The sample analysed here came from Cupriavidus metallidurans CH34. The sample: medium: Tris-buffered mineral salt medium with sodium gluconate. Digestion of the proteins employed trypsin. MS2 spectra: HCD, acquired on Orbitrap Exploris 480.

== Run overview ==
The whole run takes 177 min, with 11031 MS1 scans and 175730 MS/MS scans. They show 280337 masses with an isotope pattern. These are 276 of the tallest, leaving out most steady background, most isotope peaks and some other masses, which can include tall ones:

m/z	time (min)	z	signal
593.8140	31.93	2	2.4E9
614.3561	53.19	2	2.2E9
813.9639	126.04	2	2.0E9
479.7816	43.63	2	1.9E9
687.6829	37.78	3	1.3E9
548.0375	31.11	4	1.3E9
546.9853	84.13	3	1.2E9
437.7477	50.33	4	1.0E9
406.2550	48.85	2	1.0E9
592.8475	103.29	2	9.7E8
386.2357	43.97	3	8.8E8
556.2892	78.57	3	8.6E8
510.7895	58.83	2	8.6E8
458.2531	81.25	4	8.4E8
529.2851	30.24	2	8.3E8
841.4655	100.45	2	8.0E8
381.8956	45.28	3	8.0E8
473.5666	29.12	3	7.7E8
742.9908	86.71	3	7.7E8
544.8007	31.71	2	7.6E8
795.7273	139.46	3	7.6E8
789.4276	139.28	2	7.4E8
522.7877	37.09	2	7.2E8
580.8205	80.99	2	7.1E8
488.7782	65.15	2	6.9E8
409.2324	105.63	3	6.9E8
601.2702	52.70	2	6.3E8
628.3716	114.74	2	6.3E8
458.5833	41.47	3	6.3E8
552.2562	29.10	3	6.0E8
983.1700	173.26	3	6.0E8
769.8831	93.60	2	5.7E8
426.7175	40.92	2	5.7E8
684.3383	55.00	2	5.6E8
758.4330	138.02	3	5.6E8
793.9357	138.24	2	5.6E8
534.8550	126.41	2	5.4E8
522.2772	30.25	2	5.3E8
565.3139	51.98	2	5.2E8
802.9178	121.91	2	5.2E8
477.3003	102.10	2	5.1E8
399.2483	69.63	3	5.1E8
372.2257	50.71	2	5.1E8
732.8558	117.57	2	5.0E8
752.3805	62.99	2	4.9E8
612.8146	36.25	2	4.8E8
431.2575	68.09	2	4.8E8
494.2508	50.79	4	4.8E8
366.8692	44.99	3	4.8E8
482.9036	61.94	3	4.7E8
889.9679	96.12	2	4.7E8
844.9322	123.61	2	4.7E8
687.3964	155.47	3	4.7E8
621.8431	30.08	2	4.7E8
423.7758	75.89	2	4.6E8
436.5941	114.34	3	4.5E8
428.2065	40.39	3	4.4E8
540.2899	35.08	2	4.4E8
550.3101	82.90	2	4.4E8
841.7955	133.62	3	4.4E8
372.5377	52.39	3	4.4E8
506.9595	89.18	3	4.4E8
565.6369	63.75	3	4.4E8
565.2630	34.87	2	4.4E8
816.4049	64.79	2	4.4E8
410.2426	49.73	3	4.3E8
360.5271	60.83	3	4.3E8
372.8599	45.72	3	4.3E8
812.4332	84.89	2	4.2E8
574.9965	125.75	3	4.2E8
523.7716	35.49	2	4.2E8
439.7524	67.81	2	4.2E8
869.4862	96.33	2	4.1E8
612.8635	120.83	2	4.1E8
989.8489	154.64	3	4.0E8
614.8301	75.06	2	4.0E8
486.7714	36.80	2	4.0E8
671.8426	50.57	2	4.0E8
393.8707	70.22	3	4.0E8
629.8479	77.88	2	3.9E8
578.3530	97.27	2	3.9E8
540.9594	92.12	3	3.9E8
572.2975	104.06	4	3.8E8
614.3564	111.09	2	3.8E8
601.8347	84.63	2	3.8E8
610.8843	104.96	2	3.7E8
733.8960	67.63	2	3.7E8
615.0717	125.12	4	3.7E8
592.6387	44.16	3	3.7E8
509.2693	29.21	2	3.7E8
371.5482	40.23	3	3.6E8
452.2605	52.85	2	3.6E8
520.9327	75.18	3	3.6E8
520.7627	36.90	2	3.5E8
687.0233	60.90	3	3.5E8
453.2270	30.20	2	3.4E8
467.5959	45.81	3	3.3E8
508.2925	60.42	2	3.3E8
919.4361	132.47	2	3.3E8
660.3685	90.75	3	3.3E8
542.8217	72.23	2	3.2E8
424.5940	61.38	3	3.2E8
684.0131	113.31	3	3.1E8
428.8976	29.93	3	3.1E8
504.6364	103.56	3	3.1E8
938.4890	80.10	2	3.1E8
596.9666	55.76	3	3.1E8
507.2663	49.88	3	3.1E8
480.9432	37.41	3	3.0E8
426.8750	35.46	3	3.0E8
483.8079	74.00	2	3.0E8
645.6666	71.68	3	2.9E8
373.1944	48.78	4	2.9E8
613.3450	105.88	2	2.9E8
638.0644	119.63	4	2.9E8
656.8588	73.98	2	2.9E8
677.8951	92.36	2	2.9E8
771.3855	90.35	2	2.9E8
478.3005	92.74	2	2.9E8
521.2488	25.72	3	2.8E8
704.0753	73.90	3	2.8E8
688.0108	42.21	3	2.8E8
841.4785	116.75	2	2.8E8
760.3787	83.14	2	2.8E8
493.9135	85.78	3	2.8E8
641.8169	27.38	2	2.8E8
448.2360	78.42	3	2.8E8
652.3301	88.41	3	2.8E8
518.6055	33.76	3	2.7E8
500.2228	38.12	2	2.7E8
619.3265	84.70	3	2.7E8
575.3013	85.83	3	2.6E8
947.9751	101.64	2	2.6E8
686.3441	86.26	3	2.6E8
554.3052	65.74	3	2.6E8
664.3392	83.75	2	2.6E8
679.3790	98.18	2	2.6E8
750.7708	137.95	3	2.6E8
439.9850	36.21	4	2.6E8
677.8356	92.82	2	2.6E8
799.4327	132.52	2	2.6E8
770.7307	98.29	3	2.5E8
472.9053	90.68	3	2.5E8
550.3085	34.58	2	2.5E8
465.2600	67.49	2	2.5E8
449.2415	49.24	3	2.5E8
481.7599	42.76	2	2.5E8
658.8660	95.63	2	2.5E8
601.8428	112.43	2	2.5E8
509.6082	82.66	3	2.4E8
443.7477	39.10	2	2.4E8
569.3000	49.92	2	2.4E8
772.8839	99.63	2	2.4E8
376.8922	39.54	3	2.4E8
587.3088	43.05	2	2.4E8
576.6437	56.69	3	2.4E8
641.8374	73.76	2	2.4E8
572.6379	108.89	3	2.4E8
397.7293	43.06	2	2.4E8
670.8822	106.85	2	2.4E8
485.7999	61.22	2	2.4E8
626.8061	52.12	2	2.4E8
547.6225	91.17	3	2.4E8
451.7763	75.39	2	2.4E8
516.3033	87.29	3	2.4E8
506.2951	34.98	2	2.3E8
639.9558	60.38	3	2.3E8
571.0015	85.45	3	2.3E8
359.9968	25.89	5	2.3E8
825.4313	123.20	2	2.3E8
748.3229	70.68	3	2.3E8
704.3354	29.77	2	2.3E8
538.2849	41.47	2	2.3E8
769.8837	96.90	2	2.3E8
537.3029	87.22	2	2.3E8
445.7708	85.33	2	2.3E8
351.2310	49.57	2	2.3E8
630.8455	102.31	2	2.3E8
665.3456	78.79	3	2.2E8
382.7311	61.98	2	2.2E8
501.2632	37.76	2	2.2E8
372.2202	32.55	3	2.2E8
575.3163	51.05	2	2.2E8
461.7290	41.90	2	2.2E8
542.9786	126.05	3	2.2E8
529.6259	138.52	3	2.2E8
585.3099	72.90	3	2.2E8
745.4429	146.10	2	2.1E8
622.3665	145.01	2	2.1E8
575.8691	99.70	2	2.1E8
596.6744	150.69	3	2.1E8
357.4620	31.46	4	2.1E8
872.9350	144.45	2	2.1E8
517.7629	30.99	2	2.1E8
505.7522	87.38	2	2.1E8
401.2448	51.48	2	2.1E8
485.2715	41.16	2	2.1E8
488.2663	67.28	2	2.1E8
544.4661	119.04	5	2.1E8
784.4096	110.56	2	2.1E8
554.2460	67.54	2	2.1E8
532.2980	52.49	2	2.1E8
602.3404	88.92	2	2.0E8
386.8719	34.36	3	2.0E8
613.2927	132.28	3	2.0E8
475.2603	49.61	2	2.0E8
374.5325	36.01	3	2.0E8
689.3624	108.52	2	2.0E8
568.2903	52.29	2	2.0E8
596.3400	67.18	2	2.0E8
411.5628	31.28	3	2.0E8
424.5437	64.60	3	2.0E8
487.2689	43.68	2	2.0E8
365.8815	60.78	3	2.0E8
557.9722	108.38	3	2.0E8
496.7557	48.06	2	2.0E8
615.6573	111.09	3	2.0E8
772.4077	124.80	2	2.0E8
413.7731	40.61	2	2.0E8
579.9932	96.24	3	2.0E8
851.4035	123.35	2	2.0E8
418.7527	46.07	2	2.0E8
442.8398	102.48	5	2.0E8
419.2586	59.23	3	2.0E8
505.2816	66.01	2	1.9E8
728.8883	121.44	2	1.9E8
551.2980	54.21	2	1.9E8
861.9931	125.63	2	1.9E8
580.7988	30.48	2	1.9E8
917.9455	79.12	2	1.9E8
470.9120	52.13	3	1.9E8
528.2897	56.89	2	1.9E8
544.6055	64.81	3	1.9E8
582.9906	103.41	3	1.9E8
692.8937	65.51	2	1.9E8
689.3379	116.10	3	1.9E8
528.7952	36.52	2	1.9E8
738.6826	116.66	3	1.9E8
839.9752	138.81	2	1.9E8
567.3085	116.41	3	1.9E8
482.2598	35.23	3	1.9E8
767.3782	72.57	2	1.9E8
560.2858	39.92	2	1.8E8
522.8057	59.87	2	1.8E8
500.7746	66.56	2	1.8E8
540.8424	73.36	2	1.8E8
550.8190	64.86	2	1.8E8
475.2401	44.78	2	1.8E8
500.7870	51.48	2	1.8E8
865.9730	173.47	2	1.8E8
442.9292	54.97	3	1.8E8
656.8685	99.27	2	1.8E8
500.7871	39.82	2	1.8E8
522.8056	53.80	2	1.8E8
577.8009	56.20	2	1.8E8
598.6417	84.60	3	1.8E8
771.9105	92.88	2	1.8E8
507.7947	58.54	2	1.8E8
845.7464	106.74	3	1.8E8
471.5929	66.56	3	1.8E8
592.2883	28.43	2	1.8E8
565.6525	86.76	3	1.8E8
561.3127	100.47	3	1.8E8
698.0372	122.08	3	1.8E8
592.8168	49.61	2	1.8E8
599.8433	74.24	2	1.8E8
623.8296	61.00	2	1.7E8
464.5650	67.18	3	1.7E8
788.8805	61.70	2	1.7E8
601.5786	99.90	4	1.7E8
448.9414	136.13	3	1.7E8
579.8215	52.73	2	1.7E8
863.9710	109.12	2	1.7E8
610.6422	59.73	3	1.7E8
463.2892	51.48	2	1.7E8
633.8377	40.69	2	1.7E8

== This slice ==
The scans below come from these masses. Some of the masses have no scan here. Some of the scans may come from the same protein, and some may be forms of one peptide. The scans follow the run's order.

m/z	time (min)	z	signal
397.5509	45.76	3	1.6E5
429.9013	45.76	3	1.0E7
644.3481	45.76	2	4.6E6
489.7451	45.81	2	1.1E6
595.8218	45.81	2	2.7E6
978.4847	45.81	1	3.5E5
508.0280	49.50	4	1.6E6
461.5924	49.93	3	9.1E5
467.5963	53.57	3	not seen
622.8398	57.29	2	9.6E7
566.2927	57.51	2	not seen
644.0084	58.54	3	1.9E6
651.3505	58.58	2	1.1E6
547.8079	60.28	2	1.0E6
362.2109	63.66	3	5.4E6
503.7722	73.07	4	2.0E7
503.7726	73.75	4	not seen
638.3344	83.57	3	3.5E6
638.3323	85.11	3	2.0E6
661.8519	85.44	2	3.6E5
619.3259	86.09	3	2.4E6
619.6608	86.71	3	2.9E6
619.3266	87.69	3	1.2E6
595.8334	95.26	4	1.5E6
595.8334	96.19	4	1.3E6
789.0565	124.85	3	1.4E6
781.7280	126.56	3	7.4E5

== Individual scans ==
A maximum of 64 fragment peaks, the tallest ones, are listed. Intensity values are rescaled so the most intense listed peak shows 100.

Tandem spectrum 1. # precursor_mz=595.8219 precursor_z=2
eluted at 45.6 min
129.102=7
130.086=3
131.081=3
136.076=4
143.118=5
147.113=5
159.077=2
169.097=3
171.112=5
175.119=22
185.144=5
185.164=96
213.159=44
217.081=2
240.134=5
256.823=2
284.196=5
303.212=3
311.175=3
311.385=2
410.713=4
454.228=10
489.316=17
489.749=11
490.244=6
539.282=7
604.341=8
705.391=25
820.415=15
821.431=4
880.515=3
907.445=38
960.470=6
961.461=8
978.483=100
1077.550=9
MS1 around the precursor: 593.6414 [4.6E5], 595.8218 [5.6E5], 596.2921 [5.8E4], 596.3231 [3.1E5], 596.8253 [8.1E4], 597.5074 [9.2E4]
Top candidate: LVASDTDSVKR (prob. 99%)
Matched peaks:
* 131.08 = int AS-28
* 143.12 = int VA-28
* 159.08 = int AS
* 171.11 = int VA
* 175.12 = y1
* 185.16 = a2
* 213.16 = b2
* 217.08 = int DT
* 284.20 = b3
* 303.21 = y2
* 410.71 = y7^2
* 454.23 = y8^2
* 489.32 = y4
* 489.75 = y9^2
* 539.28 = y10^2
* 604.34 = y5
* 705.39 = y6
* 820.42 = y7
* 907.45 = y8
* 960.47 = y9-18
* 961.46 = y9-17
* 978.48 = y9
* 1077.55 = y10

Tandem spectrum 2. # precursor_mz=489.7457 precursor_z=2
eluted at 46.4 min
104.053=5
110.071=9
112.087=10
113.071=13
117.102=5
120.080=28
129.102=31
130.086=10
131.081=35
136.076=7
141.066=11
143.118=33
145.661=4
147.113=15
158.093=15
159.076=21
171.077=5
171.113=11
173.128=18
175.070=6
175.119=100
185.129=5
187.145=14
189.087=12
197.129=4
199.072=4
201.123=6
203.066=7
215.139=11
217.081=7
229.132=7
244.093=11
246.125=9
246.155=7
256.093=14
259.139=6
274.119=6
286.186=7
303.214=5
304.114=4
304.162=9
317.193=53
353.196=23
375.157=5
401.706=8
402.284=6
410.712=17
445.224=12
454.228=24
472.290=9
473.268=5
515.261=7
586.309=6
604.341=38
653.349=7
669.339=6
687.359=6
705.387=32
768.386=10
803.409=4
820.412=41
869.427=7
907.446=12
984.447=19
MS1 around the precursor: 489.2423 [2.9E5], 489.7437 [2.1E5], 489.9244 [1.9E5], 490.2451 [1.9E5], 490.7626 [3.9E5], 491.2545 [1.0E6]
Relative to scan 1, the neutral mass is about 212.15 Da lighter. The two peak together, so the shorter may have broken off the longer in the ion source. Recurring here: scan 1's y1, y2, y5, y6, y7, y7^2, y8 and y8^2.
Top candidate: ASDTDSVKR (prob. 99%)
Matched peaks:
* 112.09 = immonium R-17
* 131.08 = a2
* 141.07 = b2-18
* 158.09 = y1-17
* 159.08 = b2
* 175.07 = int SD-28
* 175.12 = y1
* 189.09 = int DT-28
* 199.07 = int DT-18
* 203.07 = int SD
* 217.08 = int DT
* 256.09 = b3-18
* 286.19 = y2-17
* 303.21 = y2
* 304.11 = int SDT
* 353.20 = y6^2
* 375.16 = b4
* 401.71 = y7-18^2
* 402.28 = y3
* 410.71 = y7^2
* 445.22 = y8-18^2
* 454.23 = y8^2
* 472.29 = y4-17
* 604.34 = y5
* 705.39 = y6
* 820.41 = y7
* 907.45 = y8

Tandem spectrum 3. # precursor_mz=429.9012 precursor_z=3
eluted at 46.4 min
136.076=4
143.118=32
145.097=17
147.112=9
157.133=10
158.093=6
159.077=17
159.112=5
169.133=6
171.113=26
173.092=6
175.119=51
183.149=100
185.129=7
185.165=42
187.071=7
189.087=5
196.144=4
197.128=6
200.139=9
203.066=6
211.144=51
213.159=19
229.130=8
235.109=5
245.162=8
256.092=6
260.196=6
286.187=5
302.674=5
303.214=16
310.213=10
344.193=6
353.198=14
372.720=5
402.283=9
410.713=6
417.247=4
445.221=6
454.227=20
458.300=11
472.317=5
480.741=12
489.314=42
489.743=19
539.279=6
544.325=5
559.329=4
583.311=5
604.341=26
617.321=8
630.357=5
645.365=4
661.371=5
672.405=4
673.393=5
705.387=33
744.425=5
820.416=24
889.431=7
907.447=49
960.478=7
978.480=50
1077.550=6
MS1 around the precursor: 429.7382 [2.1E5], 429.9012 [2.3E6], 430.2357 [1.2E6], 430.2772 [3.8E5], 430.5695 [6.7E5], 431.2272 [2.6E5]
Relative to scan 1, this peptide measures about 97.05 Da heavier. The peaks in common include that scan's y7, y7^2, y8, y8^2, y9, y9^2, y10 and y10^2. Shifted by that mass: that scan's b2 to 310.21 (b3 here).
Top candidate: PLVASDTDSVKR (prob. 99%)
Matched peaks:
* 143.12 = int VA-28
* 158.09 = y1-17
* 159.08 = int AS
* 171.11 = int VA
* 175.12 = y1
* 183.15 = a2
* 185.17 = int LV-28
* 203.07 = int SD
* 211.14 = b2
* 213.16 = int LV
* 245.16 = y4^2
* 286.19 = y2-17
* 302.67 = y5^2
* 303.21 = y2
* 310.21 = b3
* 344.19 = y6-18^2
* 353.20 = y6^2
* 402.28 = y3
* 410.71 = y7^2
* 445.22 = y8-18^2
* 454.23 = y8^2
* 480.74 = y9-18^2
* 489.31 = y4
* 489.74 = y9^2
* 539.28 = y10^2
* 583.31 = b6
* 604.34 = y5
* 705.39 = y6
* 820.42 = y7
* 889.43 = y8-18
* 907.45 = y8
* 960.48 = y9-18
* 978.48 = y9
* 1077.55 = y10

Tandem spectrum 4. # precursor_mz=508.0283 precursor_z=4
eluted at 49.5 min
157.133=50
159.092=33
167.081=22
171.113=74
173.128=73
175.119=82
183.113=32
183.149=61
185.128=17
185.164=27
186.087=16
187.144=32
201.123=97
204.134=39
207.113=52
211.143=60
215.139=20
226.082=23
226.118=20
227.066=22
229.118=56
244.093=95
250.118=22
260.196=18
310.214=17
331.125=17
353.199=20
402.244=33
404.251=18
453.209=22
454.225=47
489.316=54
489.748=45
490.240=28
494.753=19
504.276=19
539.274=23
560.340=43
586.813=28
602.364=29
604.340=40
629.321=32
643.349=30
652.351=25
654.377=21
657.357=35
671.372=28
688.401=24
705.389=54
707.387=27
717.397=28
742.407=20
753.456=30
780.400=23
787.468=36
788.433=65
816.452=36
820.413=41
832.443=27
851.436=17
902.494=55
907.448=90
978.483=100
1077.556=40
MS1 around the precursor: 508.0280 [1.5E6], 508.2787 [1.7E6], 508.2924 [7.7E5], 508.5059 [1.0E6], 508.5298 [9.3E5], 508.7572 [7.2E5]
Compared with scan 3, the neutral mass is about 741.40 Da heavier. The peaks in common include that scan's y6^2, y7, y8, y8^2, y9, y9^2, y10 and y10^2.
Top candidate: VANESKIPLVASDTDSVKR (prob. 99%)
Matched peaks:
* 171.11 = b2
* 175.12 = y1
* 310.21 = int PLV
* 331.13 = int NES
* 353.20 = y6^2
* 454.23 = y8^2
* 489.32 = y4
* 489.75 = y9^2
* 539.27 = y10^2
* 586.81 = y11-18^2
* 604.34 = y5
* 629.32 = b6
* 705.39 = y6
* 742.41 = b7
* 820.41 = y7
* 907.45 = y8
* 978.48 = y9
* 1077.56 = y10

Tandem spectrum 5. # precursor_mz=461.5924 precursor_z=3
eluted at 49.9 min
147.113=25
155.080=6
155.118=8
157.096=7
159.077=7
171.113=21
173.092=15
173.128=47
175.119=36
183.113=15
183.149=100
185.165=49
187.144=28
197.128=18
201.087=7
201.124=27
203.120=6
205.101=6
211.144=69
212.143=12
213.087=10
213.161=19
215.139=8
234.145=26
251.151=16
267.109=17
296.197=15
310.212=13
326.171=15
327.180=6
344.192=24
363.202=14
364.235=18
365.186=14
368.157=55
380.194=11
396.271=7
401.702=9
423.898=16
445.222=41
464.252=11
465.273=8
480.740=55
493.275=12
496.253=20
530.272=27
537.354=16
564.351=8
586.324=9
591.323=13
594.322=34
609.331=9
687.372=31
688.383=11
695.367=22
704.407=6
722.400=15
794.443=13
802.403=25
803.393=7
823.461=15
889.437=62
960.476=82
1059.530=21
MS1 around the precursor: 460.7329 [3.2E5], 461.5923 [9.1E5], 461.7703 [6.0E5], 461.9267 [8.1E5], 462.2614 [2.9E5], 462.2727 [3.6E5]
Top candidate: IPLVASDTD[-18.0106]SVKR (prob. 40%) / IPLVASDTDS[-18.0106]VKR (prob. 35%) / IPLVASDT[-18.0106]DSVKR (prob. 15%)
Localization is not certain.
Matched peaks (best match):
* 159.08 = int AS
* 171.11 = int VA
* 175.12 = y1
* 183.15 = a2
* 185.17 = int LV-28
* 211.14 = b2
* 213.16 = int LV
* 310.21 = int PLV
* 344.19 = y6^2
* 401.70 = y7^2
* 423.90 = y12^3
* 445.22 = y8^2
* 480.74 = y9^2
* 530.27 = y10^2
* 586.32 = y5
* 687.37 = y6
* 802.40 = y7
* 889.44 = y8
* 960.48 = y9
* 1059.53 = y10

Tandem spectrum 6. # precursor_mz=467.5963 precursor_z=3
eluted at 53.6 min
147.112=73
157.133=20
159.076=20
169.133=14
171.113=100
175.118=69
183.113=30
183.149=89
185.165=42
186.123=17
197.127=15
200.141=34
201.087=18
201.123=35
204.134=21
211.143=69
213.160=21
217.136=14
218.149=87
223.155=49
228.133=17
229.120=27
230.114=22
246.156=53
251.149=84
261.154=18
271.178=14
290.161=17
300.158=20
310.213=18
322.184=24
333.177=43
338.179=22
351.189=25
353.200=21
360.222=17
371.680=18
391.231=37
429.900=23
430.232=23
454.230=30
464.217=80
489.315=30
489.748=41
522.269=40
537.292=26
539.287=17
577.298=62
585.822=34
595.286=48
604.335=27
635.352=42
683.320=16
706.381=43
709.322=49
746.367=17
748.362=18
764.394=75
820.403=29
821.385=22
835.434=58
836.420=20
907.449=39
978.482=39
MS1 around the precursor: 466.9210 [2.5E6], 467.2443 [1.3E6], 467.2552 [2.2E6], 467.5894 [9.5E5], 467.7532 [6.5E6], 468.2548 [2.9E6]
Against scan 3, the neutral mass is about 113.09 Da heavier. Recurring here: that scan's y5, y6^2, y7, y8, y8^2, y9, y9^2 and y10^2.
Top candidate: IPLVASDTDSVKR (prob. 99%)
Matched peaks:
* 175.12 = y1
* 183.15 = a2
* 211.14 = b2
* 310.21 = int PLV
* 353.20 = y6^2
* 429.90 = y12^3
* 430.23 = int DSVK
* 454.23 = y8^2
* 489.32 = y4
* 489.75 = y9^2
* 539.29 = y10^2
* 604.34 = y5
* 635.35 = y12-18^2
* 820.40 = y7
* 907.45 = y8
* 978.48 = y9
Another precursor seems to contribute: HISEQNLLMDAK, 3+, precursor 466.91. Ions: y1 147.11, y2 218.15, b2 251.15, y3 333.18, y4 464.22, y5 577.30, b5 595.29, b6 709.32

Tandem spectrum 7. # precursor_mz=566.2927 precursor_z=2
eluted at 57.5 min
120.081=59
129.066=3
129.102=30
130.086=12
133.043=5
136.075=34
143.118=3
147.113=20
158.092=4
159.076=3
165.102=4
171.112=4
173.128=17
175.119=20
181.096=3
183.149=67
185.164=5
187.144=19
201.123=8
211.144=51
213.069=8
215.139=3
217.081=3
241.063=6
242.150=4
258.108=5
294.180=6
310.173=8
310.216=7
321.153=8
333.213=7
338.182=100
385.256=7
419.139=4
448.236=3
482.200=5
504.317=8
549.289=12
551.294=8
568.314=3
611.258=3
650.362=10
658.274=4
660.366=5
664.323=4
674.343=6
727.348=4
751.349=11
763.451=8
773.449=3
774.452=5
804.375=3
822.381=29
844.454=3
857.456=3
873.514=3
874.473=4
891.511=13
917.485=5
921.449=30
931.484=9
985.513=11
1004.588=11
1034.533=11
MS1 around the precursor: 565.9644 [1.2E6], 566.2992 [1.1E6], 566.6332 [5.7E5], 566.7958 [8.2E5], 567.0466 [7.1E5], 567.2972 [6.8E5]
Relative to scan 3, this peptide measures about 156.11 Da lighter. Recurring here: that scan's b2 and b3. Moved by the same mass: that scan's y5 to 448.24 (y4 here), y6 to 549.29 (y5 here), y8 to 751.35 (y7 here), y9 to 822.38 (y8 here), y10 to 921.45 (y9 here).
Top candidate: PLVASDTDSVK (prob. 90%)
Matched peaks:
* 129.10 = y1-18
* 130.09 = y1-17
* 147.11 = y1
* 183.15 = a2
* 211.14 = b2
* 310.22 = b3
* 333.21 = y3
* 419.14 = int SDTD
* 448.24 = y4
* 549.29 = y5
* 664.32 = y6
* 751.35 = y7
* 804.38 = y8-18
* 822.38 = y8
* 921.45 = y9
* 1034.53 = y10

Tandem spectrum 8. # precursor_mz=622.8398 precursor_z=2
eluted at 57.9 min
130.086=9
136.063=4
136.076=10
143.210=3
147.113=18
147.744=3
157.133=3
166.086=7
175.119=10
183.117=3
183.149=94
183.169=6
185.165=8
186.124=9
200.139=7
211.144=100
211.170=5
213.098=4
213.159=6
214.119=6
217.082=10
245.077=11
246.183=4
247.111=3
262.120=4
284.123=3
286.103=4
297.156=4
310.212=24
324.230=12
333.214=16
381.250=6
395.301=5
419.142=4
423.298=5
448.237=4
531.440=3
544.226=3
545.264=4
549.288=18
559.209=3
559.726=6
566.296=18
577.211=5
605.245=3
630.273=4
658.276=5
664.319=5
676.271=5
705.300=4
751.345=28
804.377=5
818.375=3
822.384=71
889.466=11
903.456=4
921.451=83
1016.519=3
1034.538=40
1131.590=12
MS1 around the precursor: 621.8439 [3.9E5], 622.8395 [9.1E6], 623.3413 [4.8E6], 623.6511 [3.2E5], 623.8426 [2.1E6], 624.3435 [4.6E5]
Compared with scan 7, the neutral mass is about 113.09 Da heavier. The peaks in common include that scan's y3, y4, y5, y6, y7, y8, y9 and y10. Moved by the same mass: that scan's b2 to 324.23 (b3 here).
Top candidate: IPLVASDTDSVK (prob. 99%)
Matched peaks:
* 130.09 = y1-17
* 147.11 = y1
* 183.15 = a2
* 185.17 = int LV-28
* 211.14 = b2
* 213.16 = int LV
* 217.08 = int DT
* 246.18 = y2
* 310.21 = int PLV
* 324.23 = b3
* 333.21 = y3
* 381.25 = int PLVA
* 395.30 = a4
* 419.14 = int SDTD
* 423.30 = b4
* 448.24 = y4
* 549.29 = y5
* 566.30 = y11^2
* 664.32 = y6
* 751.35 = y7
* 804.38 = y8-18
* 822.38 = y8
* 903.46 = y9-18
* 921.45 = y9
* 1016.52 = y10-18
* 1034.54 = y10
* 1131.59 = y11

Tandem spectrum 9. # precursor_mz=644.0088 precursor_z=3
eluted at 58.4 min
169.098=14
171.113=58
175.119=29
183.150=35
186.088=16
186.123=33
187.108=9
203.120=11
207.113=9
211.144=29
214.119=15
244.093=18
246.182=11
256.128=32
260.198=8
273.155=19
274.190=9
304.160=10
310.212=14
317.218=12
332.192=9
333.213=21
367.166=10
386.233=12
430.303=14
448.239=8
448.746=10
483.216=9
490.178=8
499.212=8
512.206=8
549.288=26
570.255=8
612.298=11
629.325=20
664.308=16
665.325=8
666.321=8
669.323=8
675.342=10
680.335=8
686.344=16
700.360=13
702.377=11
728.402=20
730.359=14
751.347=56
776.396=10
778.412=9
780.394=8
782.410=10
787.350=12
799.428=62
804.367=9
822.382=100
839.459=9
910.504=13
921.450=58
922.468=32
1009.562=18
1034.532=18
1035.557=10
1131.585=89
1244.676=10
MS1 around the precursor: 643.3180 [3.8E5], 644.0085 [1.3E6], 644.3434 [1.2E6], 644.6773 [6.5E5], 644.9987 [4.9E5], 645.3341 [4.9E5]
Relative to scan 8, the neutral mass is about 685.34 Da heavier. Shared peaks include that scan's y4, y5, y6, y7, y8, y9, y10 and y11. Moved by the same mass: scan 8's b3 to 1009.56 (b9 here).
Top candidate: VANESK[+57.0215]IPLVASDTDSVK (prob. 75%) / another sequence or form (prob. 25%)
Matched peaks:
* 169.10 = int SV-18
* 171.11 = b2
* 183.15 = int IP-28
* 186.09 = int AN
* 187.11 = int SV
* 211.14 = int IP
* 244.09 = int NE
* 246.18 = y2
* 273.16 = int SK[+57.0215]
* 310.21 = int PLV
* 333.21 = y3
* 367.17 = y7-18^2
* 448.24 = y4
* 448.75 = b8^2
* 483.22 = b5-18
* 549.29 = y5
* 664.31 = y6
* 669.32 = b6-17
* 686.34 = b6
* 751.35 = y7
* 782.41 = b7-17
* 799.43 = b7
* 804.37 = y8-18
* 822.38 = y8
* 921.45 = y9
* 1009.56 = b9
* 1034.53 = y10
* 1131.59 = y11
* 1244.68 = y12

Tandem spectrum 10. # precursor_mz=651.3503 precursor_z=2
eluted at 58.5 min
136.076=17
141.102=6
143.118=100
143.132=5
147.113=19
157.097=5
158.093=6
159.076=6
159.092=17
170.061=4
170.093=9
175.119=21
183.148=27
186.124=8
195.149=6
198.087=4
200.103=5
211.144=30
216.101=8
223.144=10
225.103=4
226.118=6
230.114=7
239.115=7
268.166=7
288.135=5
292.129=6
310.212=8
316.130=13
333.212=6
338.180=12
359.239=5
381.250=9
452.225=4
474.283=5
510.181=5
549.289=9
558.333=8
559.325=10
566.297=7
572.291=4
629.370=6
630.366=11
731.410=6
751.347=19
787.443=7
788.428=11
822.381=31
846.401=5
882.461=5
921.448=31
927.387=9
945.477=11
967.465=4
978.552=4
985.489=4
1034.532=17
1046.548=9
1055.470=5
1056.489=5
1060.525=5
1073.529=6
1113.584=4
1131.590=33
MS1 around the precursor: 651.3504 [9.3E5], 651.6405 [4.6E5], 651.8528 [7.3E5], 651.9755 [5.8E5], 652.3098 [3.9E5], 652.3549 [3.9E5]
Against scan 8, this peptide measures about 57.02 Da heavier. Shared peaks include scan 8's y3, y5, y7, y8, y9, y10, y11 and y11^2. Moved by the same mass: scan 8's b2 to 268.17, b3 to 381.25.
Top candidate: [+57.0215]-IPLVASDTDSVK (prob. 85%) / another sequence or form (prob. 15%)
Matched peaks:
* 143.12 = a1
* 147.11 = y1
* 159.08 = int AS
* 183.15 = int PL-28
* 211.14 = int PL
* 268.17 = b2
* 310.21 = int PLV
* 333.21 = y3
* 381.25 = b3
* 452.23 = y9-18^2
* 549.29 = y5
* 566.30 = y11^2
* 751.35 = y7
* 822.38 = y8
* 921.45 = y9
* 1034.53 = y10
* 1113.58 = y11-18
* 1131.59 = y11

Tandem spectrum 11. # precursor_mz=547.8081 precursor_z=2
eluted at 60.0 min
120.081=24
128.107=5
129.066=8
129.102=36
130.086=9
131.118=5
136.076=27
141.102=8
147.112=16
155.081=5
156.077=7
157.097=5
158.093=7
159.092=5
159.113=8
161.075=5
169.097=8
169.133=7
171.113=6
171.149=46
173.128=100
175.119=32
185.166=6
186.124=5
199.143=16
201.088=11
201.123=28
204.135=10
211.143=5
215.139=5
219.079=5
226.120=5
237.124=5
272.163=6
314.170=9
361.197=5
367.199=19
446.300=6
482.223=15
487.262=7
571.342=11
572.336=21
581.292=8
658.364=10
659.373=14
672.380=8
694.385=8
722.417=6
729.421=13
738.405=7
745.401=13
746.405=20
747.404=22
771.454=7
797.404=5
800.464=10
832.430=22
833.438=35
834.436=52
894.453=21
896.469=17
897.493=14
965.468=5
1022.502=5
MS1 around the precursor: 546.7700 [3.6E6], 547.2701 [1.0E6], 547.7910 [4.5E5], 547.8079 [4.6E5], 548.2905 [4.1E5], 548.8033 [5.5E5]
Top candidate: VVSAYESLVK (prob. 65%) / another sequence or form (prob. 35%)
Matched peaks:
* 129.10 = y1-18
* 130.09 = y1-17
* 136.08 = immonium Y
* 147.11 = y1
* 171.15 = a2
* 199.14 = b2
* 446.30 = y4
* 738.41 = y6
* 896.47 = y8

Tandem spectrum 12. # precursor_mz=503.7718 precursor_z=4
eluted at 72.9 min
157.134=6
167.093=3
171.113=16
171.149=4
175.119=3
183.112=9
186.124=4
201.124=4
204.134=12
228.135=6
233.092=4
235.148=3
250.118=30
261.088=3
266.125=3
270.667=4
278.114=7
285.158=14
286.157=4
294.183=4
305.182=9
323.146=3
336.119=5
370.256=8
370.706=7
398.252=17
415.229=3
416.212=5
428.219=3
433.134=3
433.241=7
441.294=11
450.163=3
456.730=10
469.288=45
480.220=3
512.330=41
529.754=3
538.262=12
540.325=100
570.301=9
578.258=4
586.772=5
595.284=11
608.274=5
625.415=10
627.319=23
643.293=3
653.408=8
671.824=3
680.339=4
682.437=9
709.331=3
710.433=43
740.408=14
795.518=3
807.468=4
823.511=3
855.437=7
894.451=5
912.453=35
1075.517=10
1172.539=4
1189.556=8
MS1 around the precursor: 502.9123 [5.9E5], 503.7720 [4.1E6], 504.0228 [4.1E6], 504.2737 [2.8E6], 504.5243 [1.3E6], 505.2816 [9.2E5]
Top candidate: RGAIAALGINYGDLGHQTGK (prob. 99%)
Matched peaks:
* 171.11 = int LG
* 186.12 = y2-18
* 204.13 = y2
* 228.14 = int IN
* 235.15 = b5^2
* 250.12 = int NY-28
* 266.13 = int HQ
* 270.67 = b6^2
* 278.11 = int NY
* 285.16 = int GIN
* 305.18 = y3
* 323.15 = int GHQ
* 336.12 = int YGD
* 370.26 = a4
* 370.71 = y7^2
* 398.25 = b4
* 415.23 = y4-18
* 416.21 = y4-17
* 428.22 = y8^2
* 433.24 = y4
* 441.29 = a5
* 450.16 = int NYGD
* 456.73 = y9^2
* 469.29 = b5
* 512.33 = a6
* 529.75 = y10-17^2
* 538.26 = y10^2
* 540.33 = b6
* 570.30 = y5
* 586.77 = y11-17^2
* 595.28 = y11^2
* 625.42 = a7
* 627.32 = y6
* 653.41 = b7
* 671.82 = y13-17^2
* 680.34 = y13^2
* 682.44 = a8
* 710.43 = b8
* 740.41 = y7
* 795.52 = a9
* 823.51 = b9
* 855.44 = y8
* 894.45 = y9-18
* 912.45 = y9
* 1075.52 = y10
* 1172.54 = y11-17
* 1189.56 = y11

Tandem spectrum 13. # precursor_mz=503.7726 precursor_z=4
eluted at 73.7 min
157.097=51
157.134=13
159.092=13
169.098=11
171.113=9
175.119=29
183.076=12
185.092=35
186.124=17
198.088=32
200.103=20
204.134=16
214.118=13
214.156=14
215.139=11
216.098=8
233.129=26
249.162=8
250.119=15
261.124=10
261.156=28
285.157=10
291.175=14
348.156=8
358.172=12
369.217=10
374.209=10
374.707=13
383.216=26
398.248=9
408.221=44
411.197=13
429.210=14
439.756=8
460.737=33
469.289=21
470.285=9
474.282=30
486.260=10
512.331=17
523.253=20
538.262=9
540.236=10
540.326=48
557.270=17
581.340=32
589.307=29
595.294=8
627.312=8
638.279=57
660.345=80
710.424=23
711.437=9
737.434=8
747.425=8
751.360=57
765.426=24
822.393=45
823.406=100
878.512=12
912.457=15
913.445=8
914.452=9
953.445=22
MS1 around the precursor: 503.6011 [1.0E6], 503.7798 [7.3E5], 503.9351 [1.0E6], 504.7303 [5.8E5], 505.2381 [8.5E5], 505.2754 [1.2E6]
Same precursor as scan 12. Shared peaks include scan 12's b5, b6, b8, y2, y6, y9, y10^2 and y11^2.
Top candidate: RGAIAALGINYGDLGHQTGK (prob. 90%)
Matched peaks:
* 186.12 = y2-18
* 204.13 = y2
* 398.25 = b4
* 469.29 = b5
* 512.33 = a6
* 538.26 = y10^2
* 540.33 = b6
* 595.29 = y11^2
* 627.31 = y6
* 710.42 = b8
* 912.46 = y9
Another precursor seems to contribute: SPYADWLR, 2+, precursor 504.25. Ions: y1 175.12, b2 185.09, b3 348.16, y3 474.28, y4 589.31, y5 660.35, y6 823.41

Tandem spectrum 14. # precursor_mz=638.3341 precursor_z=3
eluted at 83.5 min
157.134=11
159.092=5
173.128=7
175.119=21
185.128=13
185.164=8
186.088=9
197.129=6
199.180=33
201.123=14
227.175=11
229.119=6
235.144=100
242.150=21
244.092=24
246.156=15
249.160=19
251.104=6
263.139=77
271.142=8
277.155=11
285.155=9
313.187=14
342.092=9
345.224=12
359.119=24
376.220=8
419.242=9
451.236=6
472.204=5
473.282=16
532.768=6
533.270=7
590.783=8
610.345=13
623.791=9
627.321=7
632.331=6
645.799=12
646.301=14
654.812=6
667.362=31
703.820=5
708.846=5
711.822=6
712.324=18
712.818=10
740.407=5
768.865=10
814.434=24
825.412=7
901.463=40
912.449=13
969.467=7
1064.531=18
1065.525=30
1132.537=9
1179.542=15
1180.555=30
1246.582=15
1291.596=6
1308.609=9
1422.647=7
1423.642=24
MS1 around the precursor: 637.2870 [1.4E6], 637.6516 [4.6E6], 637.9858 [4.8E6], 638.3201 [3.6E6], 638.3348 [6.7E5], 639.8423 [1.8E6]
Top candidate: GAIAALGINYGD[+57.0215]LGHQTGK (prob. 30%) / GAIAALGINYGDLGH[+57.0215]QTGK (prob. 5%) / another sequence or form (prob. 65%)
Localization is not certain.
Matched peaks (best match):
* 242.15 = b3
* 313.19 = b4
* 623.79 = y11^2
* 627.32 = y6
* 632.33 = precursor-18^3
* 708.85 = y13^2
* 740.41 = y7
* 912.45 = y8
* 969.47 = y9
* 1132.54 = y10
* 1246.58 = y11

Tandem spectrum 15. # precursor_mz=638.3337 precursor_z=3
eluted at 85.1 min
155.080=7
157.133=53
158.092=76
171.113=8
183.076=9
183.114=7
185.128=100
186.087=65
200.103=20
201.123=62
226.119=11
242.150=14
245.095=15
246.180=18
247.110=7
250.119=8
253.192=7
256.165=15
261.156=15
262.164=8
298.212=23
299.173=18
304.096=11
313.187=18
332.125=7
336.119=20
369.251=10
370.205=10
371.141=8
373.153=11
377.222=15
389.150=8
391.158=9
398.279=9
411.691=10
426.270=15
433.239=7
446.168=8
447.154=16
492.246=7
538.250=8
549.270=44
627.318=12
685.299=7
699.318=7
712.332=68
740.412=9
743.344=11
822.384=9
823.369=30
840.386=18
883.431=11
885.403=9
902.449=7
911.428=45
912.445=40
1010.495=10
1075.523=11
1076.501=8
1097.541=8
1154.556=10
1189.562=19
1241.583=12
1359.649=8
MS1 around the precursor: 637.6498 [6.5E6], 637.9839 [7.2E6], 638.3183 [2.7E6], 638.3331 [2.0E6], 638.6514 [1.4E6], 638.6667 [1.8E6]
Relative to scan 12, this peptide measures about 99.08 Da lighter. Shared peaks include scan 12's y4, y6, y7, y9, y10 and y11. Shifted by that mass: that scan's b4 to 299.17 (b3 here), b5 to 370.21 (b4 here).
Top candidate: [+57.0215]-GAIAALGINYGDLGHQTGK (prob. 65%) / another sequence or form (prob. 35%)
Matched peaks:
* 158.09 = a2
* 186.09 = b2
* 242.15 = int ALG
* 256.17 = int AIA
* 299.17 = b3
* 313.19 = int AALG
* 336.12 = int YGD
* 369.25 = int IAAL
* 370.21 = b4
* 433.24 = y4
* 627.32 = y6
* 740.41 = y7
* 912.45 = y9
* 1075.52 = y10
* 1189.56 = y11
* 1359.65 = y13

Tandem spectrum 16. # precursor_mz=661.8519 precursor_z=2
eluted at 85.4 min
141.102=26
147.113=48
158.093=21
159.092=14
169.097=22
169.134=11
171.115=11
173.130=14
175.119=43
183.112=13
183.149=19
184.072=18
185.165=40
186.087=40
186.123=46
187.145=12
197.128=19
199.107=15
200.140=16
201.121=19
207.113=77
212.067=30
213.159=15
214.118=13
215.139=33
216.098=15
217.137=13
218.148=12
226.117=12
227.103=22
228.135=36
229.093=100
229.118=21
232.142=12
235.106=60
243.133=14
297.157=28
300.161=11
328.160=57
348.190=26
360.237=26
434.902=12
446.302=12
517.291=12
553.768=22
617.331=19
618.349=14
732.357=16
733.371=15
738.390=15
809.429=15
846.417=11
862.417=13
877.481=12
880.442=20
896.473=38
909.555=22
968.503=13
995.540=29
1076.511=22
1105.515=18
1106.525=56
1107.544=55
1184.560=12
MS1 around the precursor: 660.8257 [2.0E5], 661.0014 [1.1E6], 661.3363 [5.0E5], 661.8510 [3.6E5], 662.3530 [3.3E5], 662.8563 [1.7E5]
Top candidate: NNVVSAYESLVK (prob. 99%)
Matched peaks:
* 147.11 = y1
* 212.07 = b2-17
* 229.09 = b2
* 300.16 = a3
* 328.16 = b3
* 446.30 = y4
* 738.39 = y6
* 809.43 = y7
* 896.47 = y8
* 995.54 = y9

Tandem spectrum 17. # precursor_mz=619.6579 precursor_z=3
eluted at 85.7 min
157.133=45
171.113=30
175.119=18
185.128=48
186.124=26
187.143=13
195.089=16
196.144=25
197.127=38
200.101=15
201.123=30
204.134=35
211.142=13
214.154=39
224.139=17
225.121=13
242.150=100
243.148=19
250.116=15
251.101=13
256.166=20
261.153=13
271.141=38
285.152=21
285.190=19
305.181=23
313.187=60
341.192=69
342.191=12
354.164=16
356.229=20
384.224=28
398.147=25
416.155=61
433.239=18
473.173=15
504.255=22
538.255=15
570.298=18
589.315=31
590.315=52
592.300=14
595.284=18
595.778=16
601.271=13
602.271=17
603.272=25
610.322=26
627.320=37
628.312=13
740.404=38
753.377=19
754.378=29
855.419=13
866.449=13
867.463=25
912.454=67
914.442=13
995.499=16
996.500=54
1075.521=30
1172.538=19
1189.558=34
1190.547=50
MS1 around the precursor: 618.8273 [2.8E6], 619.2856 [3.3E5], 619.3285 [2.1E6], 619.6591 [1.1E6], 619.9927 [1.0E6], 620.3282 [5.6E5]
Top candidate: GAIAALGINYGDLGHQTGK at M+1 (prob. 65%) / GAIAALGIN[+0.9840]YGDLGHQTGK (prob. 25%) / another sequence or form (prob. 10%)
Either deamidation, or the instrument picked a heavier isotope.
Matched peaks (best match):
* 186.12 = y2-18
* 204.13 = y2
* 214.15 = a3
* 224.14 = b3-18
* 242.15 = b3
* 256.17 = int AIA
* 285.19 = a4
* 305.18 = y3
* 313.19 = b4
* 356.23 = a5
* 384.22 = b5
* 433.24 = y4
* 570.30 = y5
* 595.28 = y11^2
* 627.32 = y6
* 740.40 = y7
* 912.45 = y9
* 1075.52 = y10
* 1172.54 = y11-17
* 1189.56 = y11

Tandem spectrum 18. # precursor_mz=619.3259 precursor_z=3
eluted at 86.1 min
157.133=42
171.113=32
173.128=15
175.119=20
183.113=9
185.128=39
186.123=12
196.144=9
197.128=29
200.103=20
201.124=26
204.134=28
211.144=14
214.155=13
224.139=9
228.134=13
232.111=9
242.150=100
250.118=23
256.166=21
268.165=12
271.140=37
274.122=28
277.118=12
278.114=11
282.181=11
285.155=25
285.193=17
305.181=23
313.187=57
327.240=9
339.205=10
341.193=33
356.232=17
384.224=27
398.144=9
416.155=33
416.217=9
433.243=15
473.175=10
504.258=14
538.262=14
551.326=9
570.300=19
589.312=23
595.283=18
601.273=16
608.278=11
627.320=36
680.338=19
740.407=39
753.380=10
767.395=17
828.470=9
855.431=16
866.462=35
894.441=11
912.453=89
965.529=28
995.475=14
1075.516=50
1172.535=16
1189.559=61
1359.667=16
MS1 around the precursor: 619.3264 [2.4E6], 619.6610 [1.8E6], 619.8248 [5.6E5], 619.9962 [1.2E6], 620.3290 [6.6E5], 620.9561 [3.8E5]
Compared with scan 12, the neutral mass is about 156.10 Da lighter. The peaks in common include scan 12's y7, y8, y9, y10, y10^2, y11, y11^2 and y13^2. Shifted by that mass: scan 12's b4 to 242.15 (b3 here), b5 to 313.19 (b4 here), b6 to 384.22 (b5 here).
Top candidate: GAIAALGINYGDLGHQTGK (prob. 99%)
Matched peaks:
* 157.13 = int AI-28
* 171.11 = int LG
* 185.13 = int AI
* 186.12 = y2-18
* 204.13 = y2
* 214.16 = a3
* 224.14 = b3-18
* 228.13 = int IN
* 242.15 = b3
* 250.12 = int NY-28
* 256.17 = int AIA
* 278.11 = int NY
* 285.16 = int GIN
* 285.19 = a4
* 305.18 = y3
* 313.19 = b4
* 356.23 = a5
* 384.22 = b5
* 416.22 = y4-17
* 433.24 = y4
* 538.26 = y10^2
* 570.30 = y5
* 595.28 = y11^2
* 627.32 = y6
* 680.34 = y13^2
* 740.41 = y7
* 767.40 = b16-18^2
* 855.43 = y8
* 894.44 = y9-18
* 912.45 = y9
* 1075.52 = y10
* 1172.54 = y11-17
* 1189.56 = y11
* 1359.67 = y13

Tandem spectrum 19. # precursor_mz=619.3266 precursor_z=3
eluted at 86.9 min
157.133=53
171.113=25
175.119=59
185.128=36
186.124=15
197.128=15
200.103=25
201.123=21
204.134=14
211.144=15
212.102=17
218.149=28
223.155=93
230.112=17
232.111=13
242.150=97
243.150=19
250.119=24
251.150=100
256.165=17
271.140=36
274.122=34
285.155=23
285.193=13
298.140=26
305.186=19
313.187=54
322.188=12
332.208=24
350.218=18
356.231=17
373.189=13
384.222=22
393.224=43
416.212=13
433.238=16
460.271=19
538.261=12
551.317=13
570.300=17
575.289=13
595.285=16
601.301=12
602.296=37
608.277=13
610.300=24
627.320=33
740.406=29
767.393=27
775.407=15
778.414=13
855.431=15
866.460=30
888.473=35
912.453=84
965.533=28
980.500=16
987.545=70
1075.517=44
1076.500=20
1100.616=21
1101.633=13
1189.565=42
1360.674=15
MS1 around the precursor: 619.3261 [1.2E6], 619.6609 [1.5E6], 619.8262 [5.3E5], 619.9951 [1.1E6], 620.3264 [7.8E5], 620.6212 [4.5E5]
Same precursor as scan 18. The peaks in common include scan 18's y6, y7, y8, y9, y10, y10^2, y11 and y11^2.
Top candidate: GAIAALGINYGDLGHQTGK (prob. 99%)
Matched peaks:
* 186.12 = y2-18
* 204.13 = y2
* 242.15 = b3
* 256.17 = int AIA
* 285.16 = int GIN
* 285.19 = a4
* 305.19 = y3
* 313.19 = b4
* 356.23 = a5
* 384.22 = b5
* 416.21 = y4-17
* 433.24 = y4
* 538.26 = y10^2
* 570.30 = y5
* 595.29 = y11^2
* 610.30 = y6-17
* 627.32 = y6
* 740.41 = y7
* 767.39 = b16-18^2
* 855.43 = y8
* 912.45 = y9
* 1075.52 = y10
* 1189.57 = y11
Another precursor seems to contribute: LC[+57.0215]VVTDGFLSK, 2+, precursor 619.83. Ions: b2 274.12, b3 373.19, y5 551.32, y8 866.46, y9 965.53

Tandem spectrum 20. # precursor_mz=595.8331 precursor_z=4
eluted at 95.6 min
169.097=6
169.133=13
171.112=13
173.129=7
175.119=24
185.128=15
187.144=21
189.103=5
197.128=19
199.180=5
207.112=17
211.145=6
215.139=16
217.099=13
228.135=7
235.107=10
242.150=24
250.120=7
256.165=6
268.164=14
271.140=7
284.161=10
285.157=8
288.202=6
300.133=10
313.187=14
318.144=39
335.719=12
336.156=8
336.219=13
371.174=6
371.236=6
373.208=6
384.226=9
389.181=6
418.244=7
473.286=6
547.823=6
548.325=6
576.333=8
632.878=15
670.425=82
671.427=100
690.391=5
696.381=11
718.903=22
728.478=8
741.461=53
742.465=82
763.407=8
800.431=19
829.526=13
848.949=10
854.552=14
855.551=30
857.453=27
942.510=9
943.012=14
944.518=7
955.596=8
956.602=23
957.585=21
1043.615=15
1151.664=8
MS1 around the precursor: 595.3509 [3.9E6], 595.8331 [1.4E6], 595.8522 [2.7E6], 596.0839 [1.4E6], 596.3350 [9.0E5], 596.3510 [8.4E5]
Compared with scan 19, this peptide measures about 524.35 Da heavier. Recurring here: scan 19's b3, b4 and b5. Moved by the same mass, divided by the ion's charge: scan 19's y2 to 728.48 (y6 here), y3 to 829.53 (y7 here), y4 to 957.59 (y8 here), y6 to 1151.66 (y10 here), y10^2 to 800.43 (y14^2 here).
Top candidate: GAIAALGINYGDLGHQTGK[+57.0215]VVLR (prob. 70%) / another sequence or form (prob. 30%)
Matched peaks:
* 175.12 = y1
* 242.15 = b3
* 256.17 = int AIA
* 285.16 = int GIN
* 288.20 = y2
* 313.19 = b4
* 384.23 = b5
* 547.82 = y9^2
* 548.33 = y9^2+i
* 576.33 = y10^2
* 632.88 = y11^2
* 690.39 = y12^2
* 718.90 = y13^2
* 728.48 = y6
* 800.43 = y14^2
* 829.53 = y7
* 848.95 = y15-17^2
* 857.45 = y15^2
* 942.51 = y17^2
* 943.01 = y17^2+i
* 944.52 = b10
* 957.59 = y8
* 1151.66 = y10

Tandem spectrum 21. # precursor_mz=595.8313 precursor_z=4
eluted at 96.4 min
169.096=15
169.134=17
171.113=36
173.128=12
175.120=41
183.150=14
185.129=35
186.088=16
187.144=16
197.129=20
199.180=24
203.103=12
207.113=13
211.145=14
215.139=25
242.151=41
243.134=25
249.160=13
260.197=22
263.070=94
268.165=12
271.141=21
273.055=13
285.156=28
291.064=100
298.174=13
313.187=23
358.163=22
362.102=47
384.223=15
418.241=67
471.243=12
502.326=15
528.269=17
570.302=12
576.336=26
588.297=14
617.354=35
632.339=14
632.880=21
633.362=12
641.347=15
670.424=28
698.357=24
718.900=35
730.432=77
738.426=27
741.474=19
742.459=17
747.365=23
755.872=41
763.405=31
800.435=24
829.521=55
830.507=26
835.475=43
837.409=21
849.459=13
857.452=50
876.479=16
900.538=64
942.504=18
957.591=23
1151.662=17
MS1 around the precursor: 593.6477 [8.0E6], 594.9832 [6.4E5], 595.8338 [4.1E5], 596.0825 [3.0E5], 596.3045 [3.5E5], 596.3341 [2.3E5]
Relative to scan 19, the neutral mass is about 524.34 Da heavier. The peaks in common include scan 19's b3, b4 and b5. Shifted by that mass, divided by the ion's charge: that scan's y3 to 829.52 (y7 here), y4 to 957.59 (y8 here), y6 to 1151.66 (y10 here), y10^2 to 800.44 (y14^2 here), y11^2 to 857.45 (y15^2 here).
Top candidate: GAIAALGINYGDLGHQTGK[+57.0215]VVLR (prob. 65%) / another sequence or form (prob. 35%)
Matched peaks:
* 175.12 = y1
* 242.15 = b3
* 285.16 = int GIN
* 313.19 = b4
* 384.22 = b5
* 576.34 = y10^2
* 632.34 = b19^3
* 632.88 = y11^2
* 718.90 = y13^2
* 800.44 = y14^2
* 829.52 = y7
* 857.45 = y15^2
* 942.50 = y17^2
* 957.59 = y8
* 1151.66 = y10

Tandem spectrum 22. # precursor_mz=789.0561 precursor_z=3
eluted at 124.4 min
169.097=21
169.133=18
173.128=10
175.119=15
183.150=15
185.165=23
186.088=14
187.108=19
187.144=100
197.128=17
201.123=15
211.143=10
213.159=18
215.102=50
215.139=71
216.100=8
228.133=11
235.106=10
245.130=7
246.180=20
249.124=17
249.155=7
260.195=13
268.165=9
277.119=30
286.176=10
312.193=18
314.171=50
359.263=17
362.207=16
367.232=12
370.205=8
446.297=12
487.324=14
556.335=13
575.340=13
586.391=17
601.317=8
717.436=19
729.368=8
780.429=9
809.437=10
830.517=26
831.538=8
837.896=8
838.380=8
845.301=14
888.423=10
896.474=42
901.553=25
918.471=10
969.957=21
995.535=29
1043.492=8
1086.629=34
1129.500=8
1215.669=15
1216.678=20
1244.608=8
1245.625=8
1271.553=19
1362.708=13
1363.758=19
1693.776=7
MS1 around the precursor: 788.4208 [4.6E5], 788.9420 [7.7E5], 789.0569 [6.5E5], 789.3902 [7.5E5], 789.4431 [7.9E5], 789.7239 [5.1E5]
Relative to scan 16, this peptide measures about 1042.46 Da heavier. Shared peaks include scan 16's y4, y7, y8 and y9. Moved by the same mass: scan 16's b2 to 1271.55 (b11 here).
Top candidate: VDVIYTNTDNNVVSAYESLVK with a sodium ion in place of a proton (+21.982 Da); the site is not settled (prob. 90%)
Matched peaks:
* 187.11 = a2
* 215.10 = b2
* 215.14 = y4-17^2
* 246.18 = y2
* 286.18 = a3
* 314.17 = b3
* 359.26 = y3
* 446.30 = y4
* 575.34 = y5
* 809.44 = y7
* 837.90 = y15^2
* 888.42 = y16^2
* 896.47 = y8
* 969.96 = y17^2
* 995.54 = y9
* 1271.55 = b11

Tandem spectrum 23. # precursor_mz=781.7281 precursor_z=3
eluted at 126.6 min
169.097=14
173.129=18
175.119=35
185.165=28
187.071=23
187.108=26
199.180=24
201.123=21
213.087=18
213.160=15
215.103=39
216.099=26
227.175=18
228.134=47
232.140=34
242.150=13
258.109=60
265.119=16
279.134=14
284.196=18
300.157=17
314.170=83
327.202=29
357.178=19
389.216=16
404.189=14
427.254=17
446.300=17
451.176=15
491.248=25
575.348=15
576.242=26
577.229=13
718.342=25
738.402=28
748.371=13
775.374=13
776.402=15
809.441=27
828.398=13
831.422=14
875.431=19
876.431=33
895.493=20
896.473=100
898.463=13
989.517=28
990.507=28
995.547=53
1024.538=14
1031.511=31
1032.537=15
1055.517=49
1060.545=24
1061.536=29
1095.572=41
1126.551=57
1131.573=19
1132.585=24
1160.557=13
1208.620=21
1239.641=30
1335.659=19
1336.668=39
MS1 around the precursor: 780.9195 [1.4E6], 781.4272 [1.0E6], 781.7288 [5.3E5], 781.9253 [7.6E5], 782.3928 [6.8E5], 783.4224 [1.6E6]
Compared with scan 22, the neutral mass is about 21.98 Da lighter. Recurring here: scan 22's b2, b3, y4, y5, y7, y8 and y9.
Top candidate: VDVIYTNTDNNVVSAYESLVK (prob. 90%)
Matched peaks:
* 187.11 = a2
* 215.10 = b2
* 314.17 = b3
* 427.25 = b4
* 446.30 = y4
* 491.25 = int DVIY
* 575.35 = y5
* 738.40 = y6
* 809.44 = y7
* 896.47 = y8
* 995.55 = y9

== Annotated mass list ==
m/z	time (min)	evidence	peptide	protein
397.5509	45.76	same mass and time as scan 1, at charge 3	LVASDTDSVKR	ABC transporter, periplasmic substrate-binding protein (Q1LP29)
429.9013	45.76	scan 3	PLVASDTDSVKR	ABC transporter, periplasmic substrate-binding protein (Q1LP29)
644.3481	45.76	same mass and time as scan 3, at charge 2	PLVASDTDSVKR	ABC transporter, periplasmic substrate-binding protein (Q1LP29)
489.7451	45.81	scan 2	ASDTDSVKR	ABC transporter, periplasmic substrate-binding protein (Q1LP29)
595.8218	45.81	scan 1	LVASDTDSVKR	ABC transporter, periplasmic substrate-binding protein (Q1LP29)
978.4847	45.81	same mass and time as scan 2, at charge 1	ASDTDSVKR	ABC transporter, periplasmic substrate-binding protein (Q1LP29)
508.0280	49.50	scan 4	VANESKIPLVASDTDSVKR	ABC transporter, periplasmic substrate-binding protein (Q1LP29)
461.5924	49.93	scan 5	IPLVASDTD[-18.0106]SVKR (site uncertain)	ABC transporter, periplasmic substrate-binding protein (Q1LP29)
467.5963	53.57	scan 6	IPLVASDTDSVKR	ABC transporter, periplasmic substrate-binding protein (Q1LP29)
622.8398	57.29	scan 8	IPLVASDTDSVK	ABC transporter, periplasmic substrate-binding protein (Q1LP29)
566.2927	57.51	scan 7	PLVASDTDSVK	ABC transporter, periplasmic substrate-binding protein (Q1LP29)
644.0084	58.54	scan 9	VANESK[+57.0215]IPLVASDTDSVK (uncertain)	ABC transporter, periplasmic substrate-binding protein (Q1LP29), if the peptide is right
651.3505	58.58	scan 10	[+57.0215]-IPLVASDTDSVK	ABC transporter, periplasmic substrate-binding protein (Q1LP29)
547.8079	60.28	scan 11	VVSAYESLVK (uncertain)	ABC transporter, periplasmic substrate-binding protein (Q1LP29), if the peptide is right
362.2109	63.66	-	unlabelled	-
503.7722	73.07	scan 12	RGAIAALGINYGDLGHQTGK	ABC transporter, periplasmic substrate-binding protein (Q1LP29)
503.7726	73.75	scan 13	RGAIAALGINYGDLGHQTGK	ABC transporter, periplasmic substrate-binding protein (Q1LP29)
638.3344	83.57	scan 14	GAIAALGINYGD[+57.0215]LGHQTGK (only a guess)	ABC transporter, periplasmic substrate-binding protein (Q1LP29), if the peptide is right
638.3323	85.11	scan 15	[+57.0215]-GAIAALGINYGDLGHQTGK (uncertain)	ABC transporter, periplasmic substrate-binding protein (Q1LP29), if the peptide is right
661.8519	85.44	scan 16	NNVVSAYESLVK	ABC transporter, periplasmic substrate-binding protein (Q1LP29)
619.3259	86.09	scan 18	GAIAALGINYGDLGHQTGK	ABC transporter, periplasmic substrate-binding protein (Q1LP29)
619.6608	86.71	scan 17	GAIAALGINYGDLGHQTGK at M+1 (uncertain)	ABC transporter, periplasmic substrate-binding protein (Q1LP29)
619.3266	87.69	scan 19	GAIAALGINYGDLGHQTGK	ABC transporter, periplasmic substrate-binding protein (Q1LP29)
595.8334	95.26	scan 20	GAIAALGINYGDLGHQTGK[+57.0215]VVLR (uncertain)	ABC transporter, periplasmic substrate-binding protein (Q1LP29), if the peptide is right
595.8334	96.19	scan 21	GAIAALGINYGDLGHQTGK[+57.0215]VVLR (uncertain)	ABC transporter, periplasmic substrate-binding protein (Q1LP29), if the peptide is right
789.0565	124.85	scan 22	VDVIYTNTDNNVVSAYESLVK + a sodium ion in place of a proton (+21.982 Da) (site open)	ABC transporter, periplasmic substrate-binding protein (Q1LP29)
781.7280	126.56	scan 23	VDVIYTNTDNNVVSAYESLVK	ABC transporter, periplasmic substrate-binding protein (Q1LP29)

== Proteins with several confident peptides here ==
- Scans 1, 2, 3, 4, 5, 6, 7, 8, 10, 12, 13, 16, 17, 18, 19, 22 and 23: 11 peptides of ABC transporter, periplasmic substrate-binding protein (Rmet_1211, Q1LP29). These scans cover residues 214-272 of its 323 residues. Scans 9, 11, 14, 15, 20 and 21 may belong here too.